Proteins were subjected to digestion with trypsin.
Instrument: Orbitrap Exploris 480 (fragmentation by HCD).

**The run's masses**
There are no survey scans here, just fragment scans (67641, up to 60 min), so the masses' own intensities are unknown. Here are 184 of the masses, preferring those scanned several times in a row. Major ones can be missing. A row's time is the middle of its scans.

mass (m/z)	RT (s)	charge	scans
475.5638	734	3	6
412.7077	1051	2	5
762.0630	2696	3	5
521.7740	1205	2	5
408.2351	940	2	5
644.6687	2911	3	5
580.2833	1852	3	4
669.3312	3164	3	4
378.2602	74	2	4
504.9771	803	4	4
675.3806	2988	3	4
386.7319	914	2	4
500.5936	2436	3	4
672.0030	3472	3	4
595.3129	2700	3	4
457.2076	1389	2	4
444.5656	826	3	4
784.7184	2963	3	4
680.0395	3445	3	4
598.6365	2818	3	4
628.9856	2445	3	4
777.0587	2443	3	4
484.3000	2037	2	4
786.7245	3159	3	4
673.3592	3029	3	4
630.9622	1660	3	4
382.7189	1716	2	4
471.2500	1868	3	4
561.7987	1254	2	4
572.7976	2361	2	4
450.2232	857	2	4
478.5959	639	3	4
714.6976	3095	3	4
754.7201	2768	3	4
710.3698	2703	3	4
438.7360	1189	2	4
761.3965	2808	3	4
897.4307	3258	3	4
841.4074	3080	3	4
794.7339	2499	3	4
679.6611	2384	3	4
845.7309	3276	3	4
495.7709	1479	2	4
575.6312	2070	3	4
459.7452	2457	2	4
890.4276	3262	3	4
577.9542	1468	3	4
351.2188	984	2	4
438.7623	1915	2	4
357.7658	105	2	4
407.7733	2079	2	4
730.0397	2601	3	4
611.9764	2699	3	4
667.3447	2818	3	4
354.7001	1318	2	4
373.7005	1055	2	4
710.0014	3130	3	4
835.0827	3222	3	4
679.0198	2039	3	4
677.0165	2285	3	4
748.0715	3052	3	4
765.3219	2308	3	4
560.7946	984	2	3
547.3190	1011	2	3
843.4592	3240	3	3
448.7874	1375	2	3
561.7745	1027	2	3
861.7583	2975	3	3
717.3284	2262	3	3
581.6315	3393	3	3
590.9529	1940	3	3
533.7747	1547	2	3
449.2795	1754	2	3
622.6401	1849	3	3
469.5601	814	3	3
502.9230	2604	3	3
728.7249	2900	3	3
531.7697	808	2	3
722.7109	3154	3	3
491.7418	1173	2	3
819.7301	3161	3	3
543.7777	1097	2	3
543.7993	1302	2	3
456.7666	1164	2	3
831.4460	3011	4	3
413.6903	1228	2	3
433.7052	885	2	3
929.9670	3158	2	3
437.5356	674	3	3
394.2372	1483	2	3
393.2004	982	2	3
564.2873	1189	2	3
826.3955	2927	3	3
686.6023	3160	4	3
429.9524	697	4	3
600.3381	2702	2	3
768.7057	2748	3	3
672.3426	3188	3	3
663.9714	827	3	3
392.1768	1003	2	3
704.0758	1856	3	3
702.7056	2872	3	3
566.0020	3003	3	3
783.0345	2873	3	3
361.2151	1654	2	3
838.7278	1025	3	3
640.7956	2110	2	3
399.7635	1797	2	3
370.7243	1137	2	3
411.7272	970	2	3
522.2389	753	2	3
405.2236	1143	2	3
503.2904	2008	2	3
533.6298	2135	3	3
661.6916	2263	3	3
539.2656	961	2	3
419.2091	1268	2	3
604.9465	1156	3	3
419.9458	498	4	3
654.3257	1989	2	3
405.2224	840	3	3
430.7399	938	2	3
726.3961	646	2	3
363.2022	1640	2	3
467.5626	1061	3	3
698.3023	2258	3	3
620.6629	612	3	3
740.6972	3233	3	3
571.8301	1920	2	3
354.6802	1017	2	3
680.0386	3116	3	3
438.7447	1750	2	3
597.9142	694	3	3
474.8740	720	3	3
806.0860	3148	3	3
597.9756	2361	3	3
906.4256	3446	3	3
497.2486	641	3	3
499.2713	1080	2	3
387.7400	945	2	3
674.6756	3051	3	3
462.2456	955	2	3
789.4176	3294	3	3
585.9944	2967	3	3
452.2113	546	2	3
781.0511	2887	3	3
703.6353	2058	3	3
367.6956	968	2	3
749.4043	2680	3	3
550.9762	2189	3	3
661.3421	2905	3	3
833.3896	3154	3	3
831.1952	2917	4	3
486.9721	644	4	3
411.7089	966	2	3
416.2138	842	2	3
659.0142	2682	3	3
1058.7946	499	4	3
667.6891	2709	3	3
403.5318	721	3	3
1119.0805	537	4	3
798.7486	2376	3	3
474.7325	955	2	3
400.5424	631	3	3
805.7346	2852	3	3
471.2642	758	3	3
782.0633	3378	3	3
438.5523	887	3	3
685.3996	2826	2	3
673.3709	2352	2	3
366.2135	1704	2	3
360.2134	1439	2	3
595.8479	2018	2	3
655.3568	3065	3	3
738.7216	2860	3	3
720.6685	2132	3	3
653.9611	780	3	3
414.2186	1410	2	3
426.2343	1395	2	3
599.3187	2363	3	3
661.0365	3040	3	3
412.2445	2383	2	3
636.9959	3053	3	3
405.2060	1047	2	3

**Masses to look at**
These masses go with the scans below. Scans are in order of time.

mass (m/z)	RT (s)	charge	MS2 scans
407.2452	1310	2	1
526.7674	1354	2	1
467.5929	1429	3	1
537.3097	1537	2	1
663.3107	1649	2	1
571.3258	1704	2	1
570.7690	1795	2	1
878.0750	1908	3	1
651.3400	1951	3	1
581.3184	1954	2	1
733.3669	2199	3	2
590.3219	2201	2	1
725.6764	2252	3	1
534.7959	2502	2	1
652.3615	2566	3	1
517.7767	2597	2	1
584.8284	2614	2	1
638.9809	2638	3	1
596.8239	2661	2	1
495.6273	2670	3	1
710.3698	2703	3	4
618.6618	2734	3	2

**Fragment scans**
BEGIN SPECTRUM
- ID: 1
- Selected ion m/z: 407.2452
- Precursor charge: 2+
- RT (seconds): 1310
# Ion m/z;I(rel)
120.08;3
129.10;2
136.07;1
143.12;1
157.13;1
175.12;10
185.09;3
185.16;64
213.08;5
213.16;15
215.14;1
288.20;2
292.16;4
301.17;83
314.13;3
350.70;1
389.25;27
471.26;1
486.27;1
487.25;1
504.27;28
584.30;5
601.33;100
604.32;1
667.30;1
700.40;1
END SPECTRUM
Interpretation: LVPDTLR
How sure: 95%
Ion assignments: y_1+ = 175.12 | int(PD-CO) = 185.09 | a_2+ = 185.16 | int(PD) = 213.08 | b_2+ = 213.16 | int(TL) = 215.14 | y_2+ = 288.20 | y_5-H2O++ = 292.16 | y_5++ = 301.17 | int(PDT) = 314.13 | y_6++ = 350.70 | y_3+ = 389.25 | y_4-H2O+ = 486.27 | y_4-NH3+ = 487.25 | y_4+ = 504.27 | y_5-NH3+ = 584.30 | y_5+ = 601.33 | y_6+ = 700.40

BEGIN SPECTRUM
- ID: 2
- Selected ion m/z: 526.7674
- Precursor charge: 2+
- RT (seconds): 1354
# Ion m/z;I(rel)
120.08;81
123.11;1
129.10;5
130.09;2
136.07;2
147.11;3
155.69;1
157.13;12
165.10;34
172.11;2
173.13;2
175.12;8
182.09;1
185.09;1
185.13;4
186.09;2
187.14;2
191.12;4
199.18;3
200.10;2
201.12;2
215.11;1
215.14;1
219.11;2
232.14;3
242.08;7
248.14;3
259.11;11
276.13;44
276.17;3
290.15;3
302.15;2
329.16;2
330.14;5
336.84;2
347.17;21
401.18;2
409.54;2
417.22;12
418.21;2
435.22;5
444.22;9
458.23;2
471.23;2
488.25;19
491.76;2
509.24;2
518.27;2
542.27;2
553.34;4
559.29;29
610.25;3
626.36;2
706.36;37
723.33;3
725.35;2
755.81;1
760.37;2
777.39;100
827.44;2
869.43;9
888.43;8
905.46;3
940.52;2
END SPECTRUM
Interpretation: FQAFAAGQGR
How sure: 99%
Ion assignments: immonium F = 120.08 | int(QA-CO) = 172.11 | y_1+ = 175.12 | int(AF-CO) = 191.12 | int(QA) = 200.10 | y_2-NH3+ = 215.11 | int(AF) = 219.11 | y_2+ = 232.14 | a_2+ = 248.14 | b_2-NH3+ = 259.11 | b_2+ = 276.13 | int(AFA) = 290.15 | b_3-H2O+ = 329.16 | b_3-NH3+ = 330.14 | b_3+ = 347.17 | y_4+ = 417.22 | y_5-NH3+ = 471.23 | y_5+ = 488.25 | y_6-NH3+ = 542.27 | y_6+ = 559.29 | y_7+ = 706.36 | y_8-NH3+ = 760.37 | y_8+ = 777.39 | y_9-NH3+ = 888.43

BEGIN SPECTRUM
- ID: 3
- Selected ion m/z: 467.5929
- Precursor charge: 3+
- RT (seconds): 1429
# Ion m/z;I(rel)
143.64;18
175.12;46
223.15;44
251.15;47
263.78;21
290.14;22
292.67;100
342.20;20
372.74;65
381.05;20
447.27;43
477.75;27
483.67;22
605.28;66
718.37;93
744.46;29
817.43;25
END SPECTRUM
Interpretation: HIPVHVISVEDR
How sure: 99%
Ion assignments: y_1+ = 175.12 | a_2+ = 223.15 | b_2+ = 251.15 | y_2+ = 290.14 | b_5++ = 292.67 | b_6++ = 342.20 | b_4+ = 447.27 | y_8++ = 477.75 | y_5+ = 605.28 | y_6+ = 718.37 | y_7+ = 817.43

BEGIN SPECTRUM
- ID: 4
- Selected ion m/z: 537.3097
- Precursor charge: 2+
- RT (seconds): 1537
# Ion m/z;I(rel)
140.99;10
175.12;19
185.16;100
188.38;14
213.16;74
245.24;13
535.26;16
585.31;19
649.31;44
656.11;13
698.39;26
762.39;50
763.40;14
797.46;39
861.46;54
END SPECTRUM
Interpretation: LVVLNAM[+15.9949]AAR
How sure: 99%
Ion assignments: y_1+ = 175.12 | a_2+ = 185.16 | b_2+ = 213.16 | y_5+ = 535.26 | y_6-CH4SO+ = 585.31 | y_6+ = 649.31 | y_7-CH4SO+ = 698.39 | y_7+ = 762.39 | y_8-CH4SO+ = 797.46 | y_8+ = 861.46

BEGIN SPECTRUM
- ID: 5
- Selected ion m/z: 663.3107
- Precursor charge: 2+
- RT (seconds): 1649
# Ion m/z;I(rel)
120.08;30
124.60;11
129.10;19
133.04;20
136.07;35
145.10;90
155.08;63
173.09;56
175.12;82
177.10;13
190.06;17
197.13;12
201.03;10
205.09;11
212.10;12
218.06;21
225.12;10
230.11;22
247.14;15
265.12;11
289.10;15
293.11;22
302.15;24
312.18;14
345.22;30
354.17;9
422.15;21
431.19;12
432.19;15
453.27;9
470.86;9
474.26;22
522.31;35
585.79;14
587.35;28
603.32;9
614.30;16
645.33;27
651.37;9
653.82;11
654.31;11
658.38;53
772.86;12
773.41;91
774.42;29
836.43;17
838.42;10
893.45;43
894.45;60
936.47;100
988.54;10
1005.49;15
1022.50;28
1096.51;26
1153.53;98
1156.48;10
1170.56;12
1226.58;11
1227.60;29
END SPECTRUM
Interpretation: TAGC[+57.0215]YDAIEAVR
How sure: 99%
Ion assignments: immonium C(cam) = 133.04 | immonium Y = 136.07 | a_2+ = 145.10 | b_2-H2O+ = 155.08 | b_2+ = 173.09 | y_1+ = 175.12 | int(GC[+57.0215]-CO) = 190.06 | b_3-H2O+ = 212.10 | int(GC[+57.0215]) = 218.06 | b_3+ = 230.11 | int(AGC[+57.0215]) = 289.10 | y_3+ = 345.22 | y_4+ = 474.26 | y_5+ = 587.35 | prec-H2O++ = 654.31 | y_6+ = 658.38 | y_7+ = 773.41 | y_8+ = 936.47 | y_9+ = 1096.51 | y_10+ = 1153.53

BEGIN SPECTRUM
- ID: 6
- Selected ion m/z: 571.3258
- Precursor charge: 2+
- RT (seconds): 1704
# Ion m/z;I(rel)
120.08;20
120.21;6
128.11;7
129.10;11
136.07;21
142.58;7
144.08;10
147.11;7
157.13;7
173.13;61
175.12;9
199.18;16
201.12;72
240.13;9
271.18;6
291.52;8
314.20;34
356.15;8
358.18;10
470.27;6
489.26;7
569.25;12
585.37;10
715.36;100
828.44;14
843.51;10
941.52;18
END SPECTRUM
Interpretation: TVLIPEENVK
How sure: 99%
Ion assignments: y_1-H2O+ = 129.10 | y_1+ = 147.11 | a_2+ = 173.13 | b_2+ = 201.12 | b_3+ = 314.20 | y_6++ = 358.18 | y_4+ = 489.26 | int(PEENV) = 569.25 | y_6+ = 715.36 | y_7+ = 828.44 | y_8+ = 941.52

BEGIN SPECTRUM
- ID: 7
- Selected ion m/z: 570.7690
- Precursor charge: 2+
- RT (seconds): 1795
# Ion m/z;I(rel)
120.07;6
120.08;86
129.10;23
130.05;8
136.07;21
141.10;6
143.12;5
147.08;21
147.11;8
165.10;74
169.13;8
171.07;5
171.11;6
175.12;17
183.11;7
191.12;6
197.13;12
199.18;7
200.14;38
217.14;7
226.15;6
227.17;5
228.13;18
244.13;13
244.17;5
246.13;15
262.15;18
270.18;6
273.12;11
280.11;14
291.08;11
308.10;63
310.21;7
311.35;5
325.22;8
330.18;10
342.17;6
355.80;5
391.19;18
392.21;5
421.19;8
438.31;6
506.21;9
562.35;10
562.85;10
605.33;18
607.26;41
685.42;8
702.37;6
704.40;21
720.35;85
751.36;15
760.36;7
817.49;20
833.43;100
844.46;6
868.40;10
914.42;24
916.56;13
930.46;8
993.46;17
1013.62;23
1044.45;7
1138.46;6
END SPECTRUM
Interpretation: FC[+57.0215]IITDESR
How sure: 99%
Ion assignments: immonium F = 120.08 | y_1+ = 175.12 | y_2+ = 262.15 | a_2+ = 280.11 | b_2+ = 308.10 | y_3+ = 391.19 | b_3+ = 421.19 | y_4+ = 506.21 | y_5+ = 607.26 | y_6+ = 720.35 | y_7+ = 833.43 | y_8+ = 993.46

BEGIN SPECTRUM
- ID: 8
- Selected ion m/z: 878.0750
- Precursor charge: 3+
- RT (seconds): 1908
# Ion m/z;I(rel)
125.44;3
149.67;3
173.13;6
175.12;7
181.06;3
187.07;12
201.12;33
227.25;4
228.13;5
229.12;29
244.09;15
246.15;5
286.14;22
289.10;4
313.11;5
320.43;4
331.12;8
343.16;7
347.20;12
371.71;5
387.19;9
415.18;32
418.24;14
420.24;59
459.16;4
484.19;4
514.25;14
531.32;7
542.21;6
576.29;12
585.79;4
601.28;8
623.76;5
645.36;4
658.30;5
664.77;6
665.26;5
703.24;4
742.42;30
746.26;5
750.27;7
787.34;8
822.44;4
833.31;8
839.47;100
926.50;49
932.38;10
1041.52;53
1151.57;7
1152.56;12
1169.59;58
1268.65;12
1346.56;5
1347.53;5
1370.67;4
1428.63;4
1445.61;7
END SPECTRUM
Interpretation: DLGEVSGESC[+57.0215]QTTVQDSPPNLATAR
How sure: 99%
Ion assignments: y_1+ = 175.12 | int(GE) = 187.07 | a_2+ = 201.12 | int(VQ) = 228.13 | b_2+ = 229.12 | int(QD) = 244.09 | y_2+ = 246.15 | b_3+ = 286.14 | int(C[+57.0215]Q) = 289.10 | int(QDS-H2O) = 313.11 | int(QDS) = 331.12 | int(VQD) = 343.16 | y_3+ = 347.20 | y_7++ = 371.71 | a_4+ = 387.19 | b_4+ = 415.18 | y_4+ = 418.24 | y_8++ = 420.24 | b_5+ = 514.25 | y_5+ = 531.32 | y_11-H2O++ = 576.29 | b_6+ = 601.28 | y_6+ = 645.36 | b_7+ = 658.30 | y_7+ = 742.42 | b_8+ = 787.34 | y_8-NH3+ = 822.44 | y_8+ = 839.47 | y_9+ = 926.50 | y_10+ = 1041.52 | y_11-H2O+ = 1151.57 | y_11-NH3+ = 1152.56 | y_11+ = 1169.59 | y_12+ = 1268.65 | b_13-NH3+ = 1347.53 | b_14-H2O+ = 1445.61

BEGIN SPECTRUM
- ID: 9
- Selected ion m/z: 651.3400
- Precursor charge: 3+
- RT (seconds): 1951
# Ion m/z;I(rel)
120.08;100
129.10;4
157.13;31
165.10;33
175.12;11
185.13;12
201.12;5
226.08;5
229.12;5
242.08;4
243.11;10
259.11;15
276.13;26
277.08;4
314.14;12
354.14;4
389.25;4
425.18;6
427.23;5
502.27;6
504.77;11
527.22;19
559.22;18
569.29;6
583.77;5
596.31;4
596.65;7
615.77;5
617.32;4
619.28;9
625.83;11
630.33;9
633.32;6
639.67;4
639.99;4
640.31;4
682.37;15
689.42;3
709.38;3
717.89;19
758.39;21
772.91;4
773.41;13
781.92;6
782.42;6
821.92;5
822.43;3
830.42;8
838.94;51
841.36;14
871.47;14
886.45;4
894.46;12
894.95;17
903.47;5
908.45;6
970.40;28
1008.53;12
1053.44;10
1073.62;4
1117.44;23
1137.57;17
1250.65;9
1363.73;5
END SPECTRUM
Interpretation: FQNQALIEHLQQAQQR
How sure: 99%
Ion assignments: immonium F = 120.08 | int(AL-CO) = 157.13 | y_1+ = 175.12 | int(AL) = 185.13 | int(QN) = 243.11 | b_2-NH3+ = 259.11 | b_2+ = 276.13 | int(NQA) = 314.14 | int(NQAL) = 427.23 | y_4+ = 502.27 | y_8++ = 504.77 | y_9++ = 569.29 | y_10-NH3++ = 617.32 | y_10++ = 625.83 | y_5+ = 630.33 | y_11++ = 682.37 | y_12-NH3++ = 709.38 | y_12++ = 717.89 | y_6+ = 758.39 | y_13-H2O++ = 772.91 | y_13-NH3++ = 773.41 | y_13++ = 781.92 | y_13++ iso1 = 782.42 | y_14-NH3++ = 830.42 | y_14++ = 838.94 | y_7+ = 871.47 | y_15-NH3++ = 894.46 | y_8+ = 1008.53 | y_9+ = 1137.57 | y_10+ = 1250.65 | y_11+ = 1363.73

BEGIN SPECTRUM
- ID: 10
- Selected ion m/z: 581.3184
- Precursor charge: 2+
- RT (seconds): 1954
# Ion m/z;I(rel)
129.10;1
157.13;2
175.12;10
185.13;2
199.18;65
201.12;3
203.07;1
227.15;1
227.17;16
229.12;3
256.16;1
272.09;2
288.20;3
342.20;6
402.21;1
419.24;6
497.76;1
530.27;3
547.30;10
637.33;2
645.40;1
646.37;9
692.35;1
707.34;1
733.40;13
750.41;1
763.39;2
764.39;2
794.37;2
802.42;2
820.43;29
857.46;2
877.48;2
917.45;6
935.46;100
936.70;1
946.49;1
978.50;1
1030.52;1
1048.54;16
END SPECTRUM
Interpretation: LLDSSVQMIR
How sure: 99%
Ion assignments: y_1+ = 175.12 | a_2+ = 199.18 | int(LD-CO) = 201.12 | int(DS) = 203.07 | b_2+ = 227.17 | int(LD) = 229.12 | y_2+ = 288.20 | b_3+ = 342.20 | y_3-NH3+ = 402.21 | y_3+ = 419.24 | y_4-NH3+ = 530.27 | y_4+ = 547.30 | y_5+ = 646.37 | y_6+ = 733.40 | y_7-H2O+ = 802.42 | y_7+ = 820.43 | y_8-H2O+ = 917.45 | y_8+ = 935.46 | y_9-H2O+ = 1030.52 | y_9+ = 1048.54

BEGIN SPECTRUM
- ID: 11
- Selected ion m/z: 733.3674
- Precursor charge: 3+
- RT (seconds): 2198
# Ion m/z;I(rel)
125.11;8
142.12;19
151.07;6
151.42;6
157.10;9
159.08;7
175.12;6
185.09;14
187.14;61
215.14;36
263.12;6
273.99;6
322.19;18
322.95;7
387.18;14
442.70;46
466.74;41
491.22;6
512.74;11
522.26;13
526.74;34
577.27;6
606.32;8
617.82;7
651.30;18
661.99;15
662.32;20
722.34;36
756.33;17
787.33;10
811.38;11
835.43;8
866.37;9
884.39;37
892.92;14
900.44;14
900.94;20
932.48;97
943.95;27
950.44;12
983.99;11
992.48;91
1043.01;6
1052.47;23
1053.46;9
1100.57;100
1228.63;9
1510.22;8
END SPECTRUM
Interpretation: no confident match

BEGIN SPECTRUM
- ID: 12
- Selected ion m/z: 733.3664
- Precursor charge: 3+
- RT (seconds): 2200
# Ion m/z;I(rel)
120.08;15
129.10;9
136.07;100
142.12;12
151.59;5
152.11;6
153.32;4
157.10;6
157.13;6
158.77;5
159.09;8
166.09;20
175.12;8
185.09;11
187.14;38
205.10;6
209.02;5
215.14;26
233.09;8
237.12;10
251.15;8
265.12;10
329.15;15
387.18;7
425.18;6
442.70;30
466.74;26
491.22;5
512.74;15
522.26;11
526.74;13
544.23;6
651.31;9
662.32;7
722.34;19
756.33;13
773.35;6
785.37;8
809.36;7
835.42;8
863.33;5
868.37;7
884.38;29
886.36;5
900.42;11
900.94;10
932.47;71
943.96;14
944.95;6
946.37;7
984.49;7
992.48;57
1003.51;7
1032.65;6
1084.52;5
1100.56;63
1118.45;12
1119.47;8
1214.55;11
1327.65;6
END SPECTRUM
Interpretation: unknown

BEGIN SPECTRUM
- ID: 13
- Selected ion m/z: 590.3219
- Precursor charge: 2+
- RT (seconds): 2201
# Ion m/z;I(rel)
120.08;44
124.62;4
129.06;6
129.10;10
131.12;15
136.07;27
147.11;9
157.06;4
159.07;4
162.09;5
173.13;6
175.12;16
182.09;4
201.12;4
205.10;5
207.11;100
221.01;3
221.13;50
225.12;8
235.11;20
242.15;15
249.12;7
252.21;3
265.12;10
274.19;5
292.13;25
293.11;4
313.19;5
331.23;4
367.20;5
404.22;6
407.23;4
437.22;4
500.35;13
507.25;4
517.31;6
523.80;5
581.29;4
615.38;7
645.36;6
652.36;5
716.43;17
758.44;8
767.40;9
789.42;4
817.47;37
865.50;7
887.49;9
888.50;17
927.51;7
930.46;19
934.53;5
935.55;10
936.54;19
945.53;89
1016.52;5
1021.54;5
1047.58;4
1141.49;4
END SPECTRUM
Interpretation: SFGATTDLLVR
How sure: 99%
Ion assignments: immonium F = 120.08 | int(GA) = 129.06 | y_1+ = 175.12 | a_2+ = 207.11 | b_2+ = 235.11 | y_2+ = 274.19 | b_3+ = 292.13 | y_4+ = 500.35 | y_5+ = 615.38 | y_6+ = 716.43 | y_7+ = 817.47 | y_9-H2O+ = 927.51 | y_9+ = 945.53

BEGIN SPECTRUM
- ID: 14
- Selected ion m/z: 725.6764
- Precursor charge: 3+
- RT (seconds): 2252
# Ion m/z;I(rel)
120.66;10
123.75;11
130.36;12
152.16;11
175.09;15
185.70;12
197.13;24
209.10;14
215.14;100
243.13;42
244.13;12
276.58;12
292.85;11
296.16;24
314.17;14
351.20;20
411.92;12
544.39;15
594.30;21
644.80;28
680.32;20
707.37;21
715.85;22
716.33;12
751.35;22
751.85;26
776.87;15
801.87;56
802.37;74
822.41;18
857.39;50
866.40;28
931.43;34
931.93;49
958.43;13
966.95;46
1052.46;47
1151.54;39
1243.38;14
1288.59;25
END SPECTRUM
Interpretation: ELAMQTAAAHVDDDLAQGYR
How sure: 99%
Ion assignments: int(AH) = 209.10 | a_2+ = 215.14 | b_2+ = 243.13 | b_3-H2O+ = 296.16 | b_3+ = 314.17 | y_5+ = 594.30 | y_11++ = 644.80 | y_12++ = 680.32 | y_6+ = 707.37 | y_13++ = 715.85 | y_14++ = 751.35 | y_14++ iso1 = 751.85 | y_15++ = 801.87 | y_15++ iso1 = 802.37 | y_7+ = 822.41 | y_16-NH3++ = 857.39 | y_17++ = 931.43 | y_17++ iso1 = 931.93 | y_18-NH3++ = 958.43 | y_18++ = 966.95 | y_9+ = 1052.46 | y_10+ = 1151.54 | y_11+ = 1288.59

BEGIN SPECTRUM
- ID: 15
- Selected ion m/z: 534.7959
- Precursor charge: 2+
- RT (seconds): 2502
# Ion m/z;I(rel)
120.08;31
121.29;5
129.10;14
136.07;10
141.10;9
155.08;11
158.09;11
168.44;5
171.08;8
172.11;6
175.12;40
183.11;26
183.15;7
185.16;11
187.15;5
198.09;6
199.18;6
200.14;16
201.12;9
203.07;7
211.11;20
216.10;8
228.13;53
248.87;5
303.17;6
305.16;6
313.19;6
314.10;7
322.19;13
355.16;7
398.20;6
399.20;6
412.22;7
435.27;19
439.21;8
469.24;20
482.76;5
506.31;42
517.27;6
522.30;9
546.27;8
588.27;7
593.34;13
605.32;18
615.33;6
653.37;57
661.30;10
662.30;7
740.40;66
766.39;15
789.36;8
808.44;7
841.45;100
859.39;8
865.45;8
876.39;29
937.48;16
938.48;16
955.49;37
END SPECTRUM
Interpretation: LNTSFALFR
How sure: 99%
Ion assignments: immonium F = 120.08 | y_1-NH3+ = 158.09 | y_1+ = 175.12 | int(NT-H2O) = 198.09 | a_2+ = 200.14 | b_2-NH3+ = 211.11 | int(NT) = 216.10 | b_2+ = 228.13 | y_2+ = 322.19 | b_4-H2O+ = 398.20 | y_7-H2O++ = 412.22 | y_3+ = 435.27 | y_8-H2O++ = 469.24 | y_4+ = 506.31 | y_5+ = 653.37 | y_6+ = 740.40 | y_7+ = 841.45 | y_8-H2O+ = 937.48 | y_8+ = 955.49
Apparently also in the isolation window: QALINAISQDFSHR, charge 3, m/z 533.95; its peaks: b_3+ = 313.19 | y_4+ = 546.27 | y_5+ = 661.30 | y_6+ = 789.36 | y_7+ = 876.39

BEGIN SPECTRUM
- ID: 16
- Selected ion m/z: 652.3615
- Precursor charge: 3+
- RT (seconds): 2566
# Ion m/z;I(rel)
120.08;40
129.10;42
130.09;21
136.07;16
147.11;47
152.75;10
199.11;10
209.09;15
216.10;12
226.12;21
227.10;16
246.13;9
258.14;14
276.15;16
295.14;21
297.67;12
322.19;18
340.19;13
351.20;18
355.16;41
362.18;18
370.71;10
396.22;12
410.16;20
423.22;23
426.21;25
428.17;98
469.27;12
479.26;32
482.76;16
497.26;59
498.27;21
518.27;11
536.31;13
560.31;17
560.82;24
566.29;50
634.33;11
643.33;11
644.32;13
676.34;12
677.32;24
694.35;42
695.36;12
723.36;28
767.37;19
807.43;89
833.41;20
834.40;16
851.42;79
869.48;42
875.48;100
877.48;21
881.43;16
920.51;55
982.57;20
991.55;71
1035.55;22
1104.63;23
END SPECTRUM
Interpretation: PQGLTPEQIALLQSQGFK
How sure: 99%
Ion assignments: immonium F = 120.08 | y_1-H2O+ = 129.10 | y_1-NH3+ = 130.09 | y_1+ = 147.11 | b_2-NH3+ = 209.09 | int(QS) = 216.10 | b_2+ = 226.12 | int(PE) = 227.10 | y_3+ = 351.20 | int(PEQ) = 355.16 | b_4+ = 396.22 | a_5+ = 469.27 | y_4+ = 479.26 | b_5+ = 497.26 | y_5+ = 566.29 | y_6-H2O+ = 676.34 | y_6-NH3+ = 677.32 | y_6+ = 694.35 | b_7+ = 723.36 | y_7+ = 807.43 | b_8-H2O+ = 833.41 | b_8-NH3+ = 834.40 | b_8+ = 851.42 | y_8+ = 920.51 | y_9+ = 991.55 | b_10+ = 1035.55 | y_10+ = 1104.63

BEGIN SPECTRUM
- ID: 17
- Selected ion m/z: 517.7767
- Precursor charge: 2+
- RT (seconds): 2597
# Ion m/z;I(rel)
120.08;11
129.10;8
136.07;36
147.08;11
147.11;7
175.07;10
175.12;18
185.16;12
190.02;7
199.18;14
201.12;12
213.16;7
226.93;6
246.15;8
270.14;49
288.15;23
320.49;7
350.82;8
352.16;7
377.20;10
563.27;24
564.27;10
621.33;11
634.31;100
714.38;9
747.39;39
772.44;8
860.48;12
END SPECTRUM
Interpretation: SSLIAWMAR
How sure: 99%
Ion assignments: a_2+ = 147.08 | b_2+ = 175.07 | y_1+ = 175.12 | int(SL) = 201.12 | y_2+ = 246.15 | b_3-H2O+ = 270.14 | b_3+ = 288.15 | y_3+ = 377.20 | y_4+ = 563.27 | y_5+ = 634.31 | y_6+ = 747.39 | y_7+ = 860.48

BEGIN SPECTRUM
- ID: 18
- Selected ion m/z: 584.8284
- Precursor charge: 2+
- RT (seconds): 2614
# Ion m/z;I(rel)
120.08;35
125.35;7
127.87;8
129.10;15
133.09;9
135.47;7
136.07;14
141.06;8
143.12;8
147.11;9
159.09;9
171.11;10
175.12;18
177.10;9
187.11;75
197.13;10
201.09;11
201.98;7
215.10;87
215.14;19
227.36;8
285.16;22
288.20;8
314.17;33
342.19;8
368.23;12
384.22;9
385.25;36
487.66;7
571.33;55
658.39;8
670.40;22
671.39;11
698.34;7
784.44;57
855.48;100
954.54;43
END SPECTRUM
Interpretation: DVVANVWPLR
How sure: 99%
Ion assignments: int(VA-CO) = 143.12 | immonium W = 159.09 | int(VA) = 171.11 | y_1+ = 175.12 | a_2+ = 187.11 | b_2+ = 215.10 | int(VAN) = 285.16 | y_2+ = 288.20 | b_3+ = 314.17 | y_3-NH3+ = 368.23 | int(VVAN) = 384.22 | y_3+ = 385.25 | y_4+ = 571.33 | y_5+ = 670.40 | y_6+ = 784.44 | y_7+ = 855.48 | y_8+ = 954.54

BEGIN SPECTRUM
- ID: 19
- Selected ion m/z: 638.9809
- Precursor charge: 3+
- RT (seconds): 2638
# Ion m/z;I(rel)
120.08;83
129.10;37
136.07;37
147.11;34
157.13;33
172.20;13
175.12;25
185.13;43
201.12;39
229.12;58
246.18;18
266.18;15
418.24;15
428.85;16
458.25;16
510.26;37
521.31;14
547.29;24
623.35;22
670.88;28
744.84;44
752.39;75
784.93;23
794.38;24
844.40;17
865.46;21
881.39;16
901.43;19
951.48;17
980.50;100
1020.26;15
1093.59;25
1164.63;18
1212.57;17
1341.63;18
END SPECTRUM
Interpretation: IDVVFEC[+57.0215]TGLFTDRDK
How sure: 99%
Ion assignments: immonium F = 120.08 | y_1-H2O+ = 129.10 | y_1+ = 147.11 | a_2+ = 201.12 | b_2+ = 229.12 | y_3+ = 418.24 | y_12++ = 744.84 | y_13++ = 794.38 | y_15++ = 901.43 | y_8+ = 951.48 | y_10+ = 1212.57

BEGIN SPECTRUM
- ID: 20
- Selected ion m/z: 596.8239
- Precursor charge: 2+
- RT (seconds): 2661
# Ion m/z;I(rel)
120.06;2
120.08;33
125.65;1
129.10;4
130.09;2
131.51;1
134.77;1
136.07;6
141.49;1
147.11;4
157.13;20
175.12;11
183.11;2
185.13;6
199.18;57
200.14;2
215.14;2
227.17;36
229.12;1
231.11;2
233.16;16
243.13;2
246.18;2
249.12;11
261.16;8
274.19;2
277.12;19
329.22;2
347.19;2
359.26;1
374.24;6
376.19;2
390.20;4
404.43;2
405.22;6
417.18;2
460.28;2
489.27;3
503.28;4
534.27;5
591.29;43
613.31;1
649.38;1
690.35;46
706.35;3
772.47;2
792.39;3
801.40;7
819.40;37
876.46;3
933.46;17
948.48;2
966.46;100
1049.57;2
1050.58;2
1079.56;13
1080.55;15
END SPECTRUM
Interpretation: ILFEVGEMVR
How sure: 99%
Ion assignments: immonium F = 120.08 | y_1+ = 175.12 | a_2+ = 199.18 | b_2+ = 227.17 | int(EV) = 229.12 | int(MV) = 231.11 | int(LF-CO) = 233.16 | int(FE-CO) = 249.12 | int(LF) = 261.16 | y_2+ = 274.19 | int(FE) = 277.12 | b_3+ = 374.24 | int(FEV) = 376.19 | int(LFE) = 390.20 | y_3+ = 405.22 | int(VGEM) = 417.18 | int(LFEV) = 489.27 | b_4+ = 503.28 | y_4+ = 534.27 | y_5+ = 591.29 | y_6+ = 690.35 | y_7+ = 819.40 | y_8+ = 966.46 | y_9+ = 1079.56

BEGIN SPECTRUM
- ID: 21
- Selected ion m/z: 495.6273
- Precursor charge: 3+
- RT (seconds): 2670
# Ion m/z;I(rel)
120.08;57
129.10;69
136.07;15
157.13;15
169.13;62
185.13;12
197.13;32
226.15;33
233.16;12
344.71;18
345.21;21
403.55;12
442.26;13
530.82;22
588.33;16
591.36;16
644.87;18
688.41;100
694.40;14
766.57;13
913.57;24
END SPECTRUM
Interpretation: PVIDFPKPGVIFR
How sure: 99%
Ion assignments: immonium F = 120.08 | a_2+ = 169.13 | b_2+ = 197.13 | int(PK) = 226.15 | y_6++ = 344.71 | y_9++ = 530.82 | y_10++ = 588.33 | y_5+ = 591.36 | y_11++ = 644.87 | y_6+ = 688.41 | y_12++ = 694.40 | y_8+ = 913.57

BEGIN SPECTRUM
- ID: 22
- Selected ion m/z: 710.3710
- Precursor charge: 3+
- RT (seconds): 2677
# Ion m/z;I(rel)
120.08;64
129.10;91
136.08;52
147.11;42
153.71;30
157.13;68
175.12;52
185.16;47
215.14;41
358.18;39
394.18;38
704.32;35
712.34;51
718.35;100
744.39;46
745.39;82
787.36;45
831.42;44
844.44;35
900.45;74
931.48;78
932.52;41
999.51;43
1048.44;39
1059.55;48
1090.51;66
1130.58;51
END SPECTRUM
Interpretation: KPELDGM[+15.9949]LVAQSVAQ[+0.9840]QLER
How sure: 50%
Other candidates: KPELDGM[+15.9949]LVAQSVAQQ[+0.9840]LER (prob. 45%)
The peaks do not settle the modification site.
Ion assignments (first sequence): y_1+ = 175.12 | b_7++ = 394.18 | y_6+ = 745.39 | b_7+ = 787.36 | y_15++ = 831.42 | y_7+ = 844.44 | b_8+ = 900.45 | y_8+ = 931.48 | b_9+ = 999.51 | y_9+ = 1059.55 | y_10+ = 1130.58

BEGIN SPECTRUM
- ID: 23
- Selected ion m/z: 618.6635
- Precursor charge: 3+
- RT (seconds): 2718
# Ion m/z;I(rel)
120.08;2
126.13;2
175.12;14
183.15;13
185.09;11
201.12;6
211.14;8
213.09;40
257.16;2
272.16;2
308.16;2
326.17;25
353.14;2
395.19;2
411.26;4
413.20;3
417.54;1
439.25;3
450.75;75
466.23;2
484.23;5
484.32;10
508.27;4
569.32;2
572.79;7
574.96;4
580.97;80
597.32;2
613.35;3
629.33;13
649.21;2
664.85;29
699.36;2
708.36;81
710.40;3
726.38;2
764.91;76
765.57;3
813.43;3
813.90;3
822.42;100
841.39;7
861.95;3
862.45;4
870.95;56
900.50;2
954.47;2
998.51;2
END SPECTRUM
Interpretation: LPDLSAIEDMREPIVR
How sure: 99%
Ion assignments: y_1+ = 175.12 | a_2+ = 183.15 | int(PD-CO) = 185.09 | int(LS) = 201.12 | b_2+ = 211.14 | int(PD) = 213.09 | y_2-NH3+ = 257.16 | b_3-H2O+ = 308.16 | b_3+ = 326.17 | a_4+ = 411.26 | int(PDLS) = 413.20 | b_4+ = 439.25 | y_7++ = 450.75 | int(PDLSA) = 484.23 | y_4+ = 484.32 | y_8++ = 508.27 | y_9++ = 572.79 | y_15+++ = 580.97 | b_6+ = 597.32 | y_10++ = 629.33 | y_11++ = 664.85 | y_12-H2O++ = 699.36 | y_12++ = 708.36 | y_13++ = 764.91 | y_14-NH3++ = 813.90 | y_14++ = 822.42 | y_15-H2O++ = 861.95 | y_15-H2O++ iso1 = 862.45 | y_15++ = 870.95 | y_7+ = 900.50 | b_9+ = 954.47 | y_8-NH3+ = 998.51

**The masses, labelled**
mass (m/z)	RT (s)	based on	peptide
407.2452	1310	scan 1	LVPDTLR
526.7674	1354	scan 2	FQAFAAGQGR
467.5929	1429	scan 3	HIPVHVISVEDR
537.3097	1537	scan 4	LVVLNAM[+15.9949]AAR
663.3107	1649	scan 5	TAGC[+57.0215]YDAIEAVR
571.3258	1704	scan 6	TVLIPEENVK
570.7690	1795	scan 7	FC[+57.0215]IITDESR
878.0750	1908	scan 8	DLGEVSGESC[+57.0215]QTTVQDSPPNLATAR
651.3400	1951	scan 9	FQNQALIEHLQQAQQR
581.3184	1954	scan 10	LLDSSVQMIR
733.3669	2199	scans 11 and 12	not assigned
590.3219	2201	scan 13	SFGATTDLLVR
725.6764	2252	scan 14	ELAMQTAAAHVDDDLAQGYR
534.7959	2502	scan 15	LNTSFALFR
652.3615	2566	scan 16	PQGLTPEQIALLQSQGFK
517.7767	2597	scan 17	SSLIAWMAR
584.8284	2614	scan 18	DVVANVWPLR
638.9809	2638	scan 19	IDVVFEC[+57.0215]TGLFTDRDK
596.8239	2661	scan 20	ILFEVGEMVR
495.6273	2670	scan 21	PVIDFPKPGVIFR
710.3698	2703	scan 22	KPELDGM[+15.9949]LVAQSVAQ[+0.9840]QLER (site uncertain)
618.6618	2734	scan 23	LPDLSAIEDMREPIVR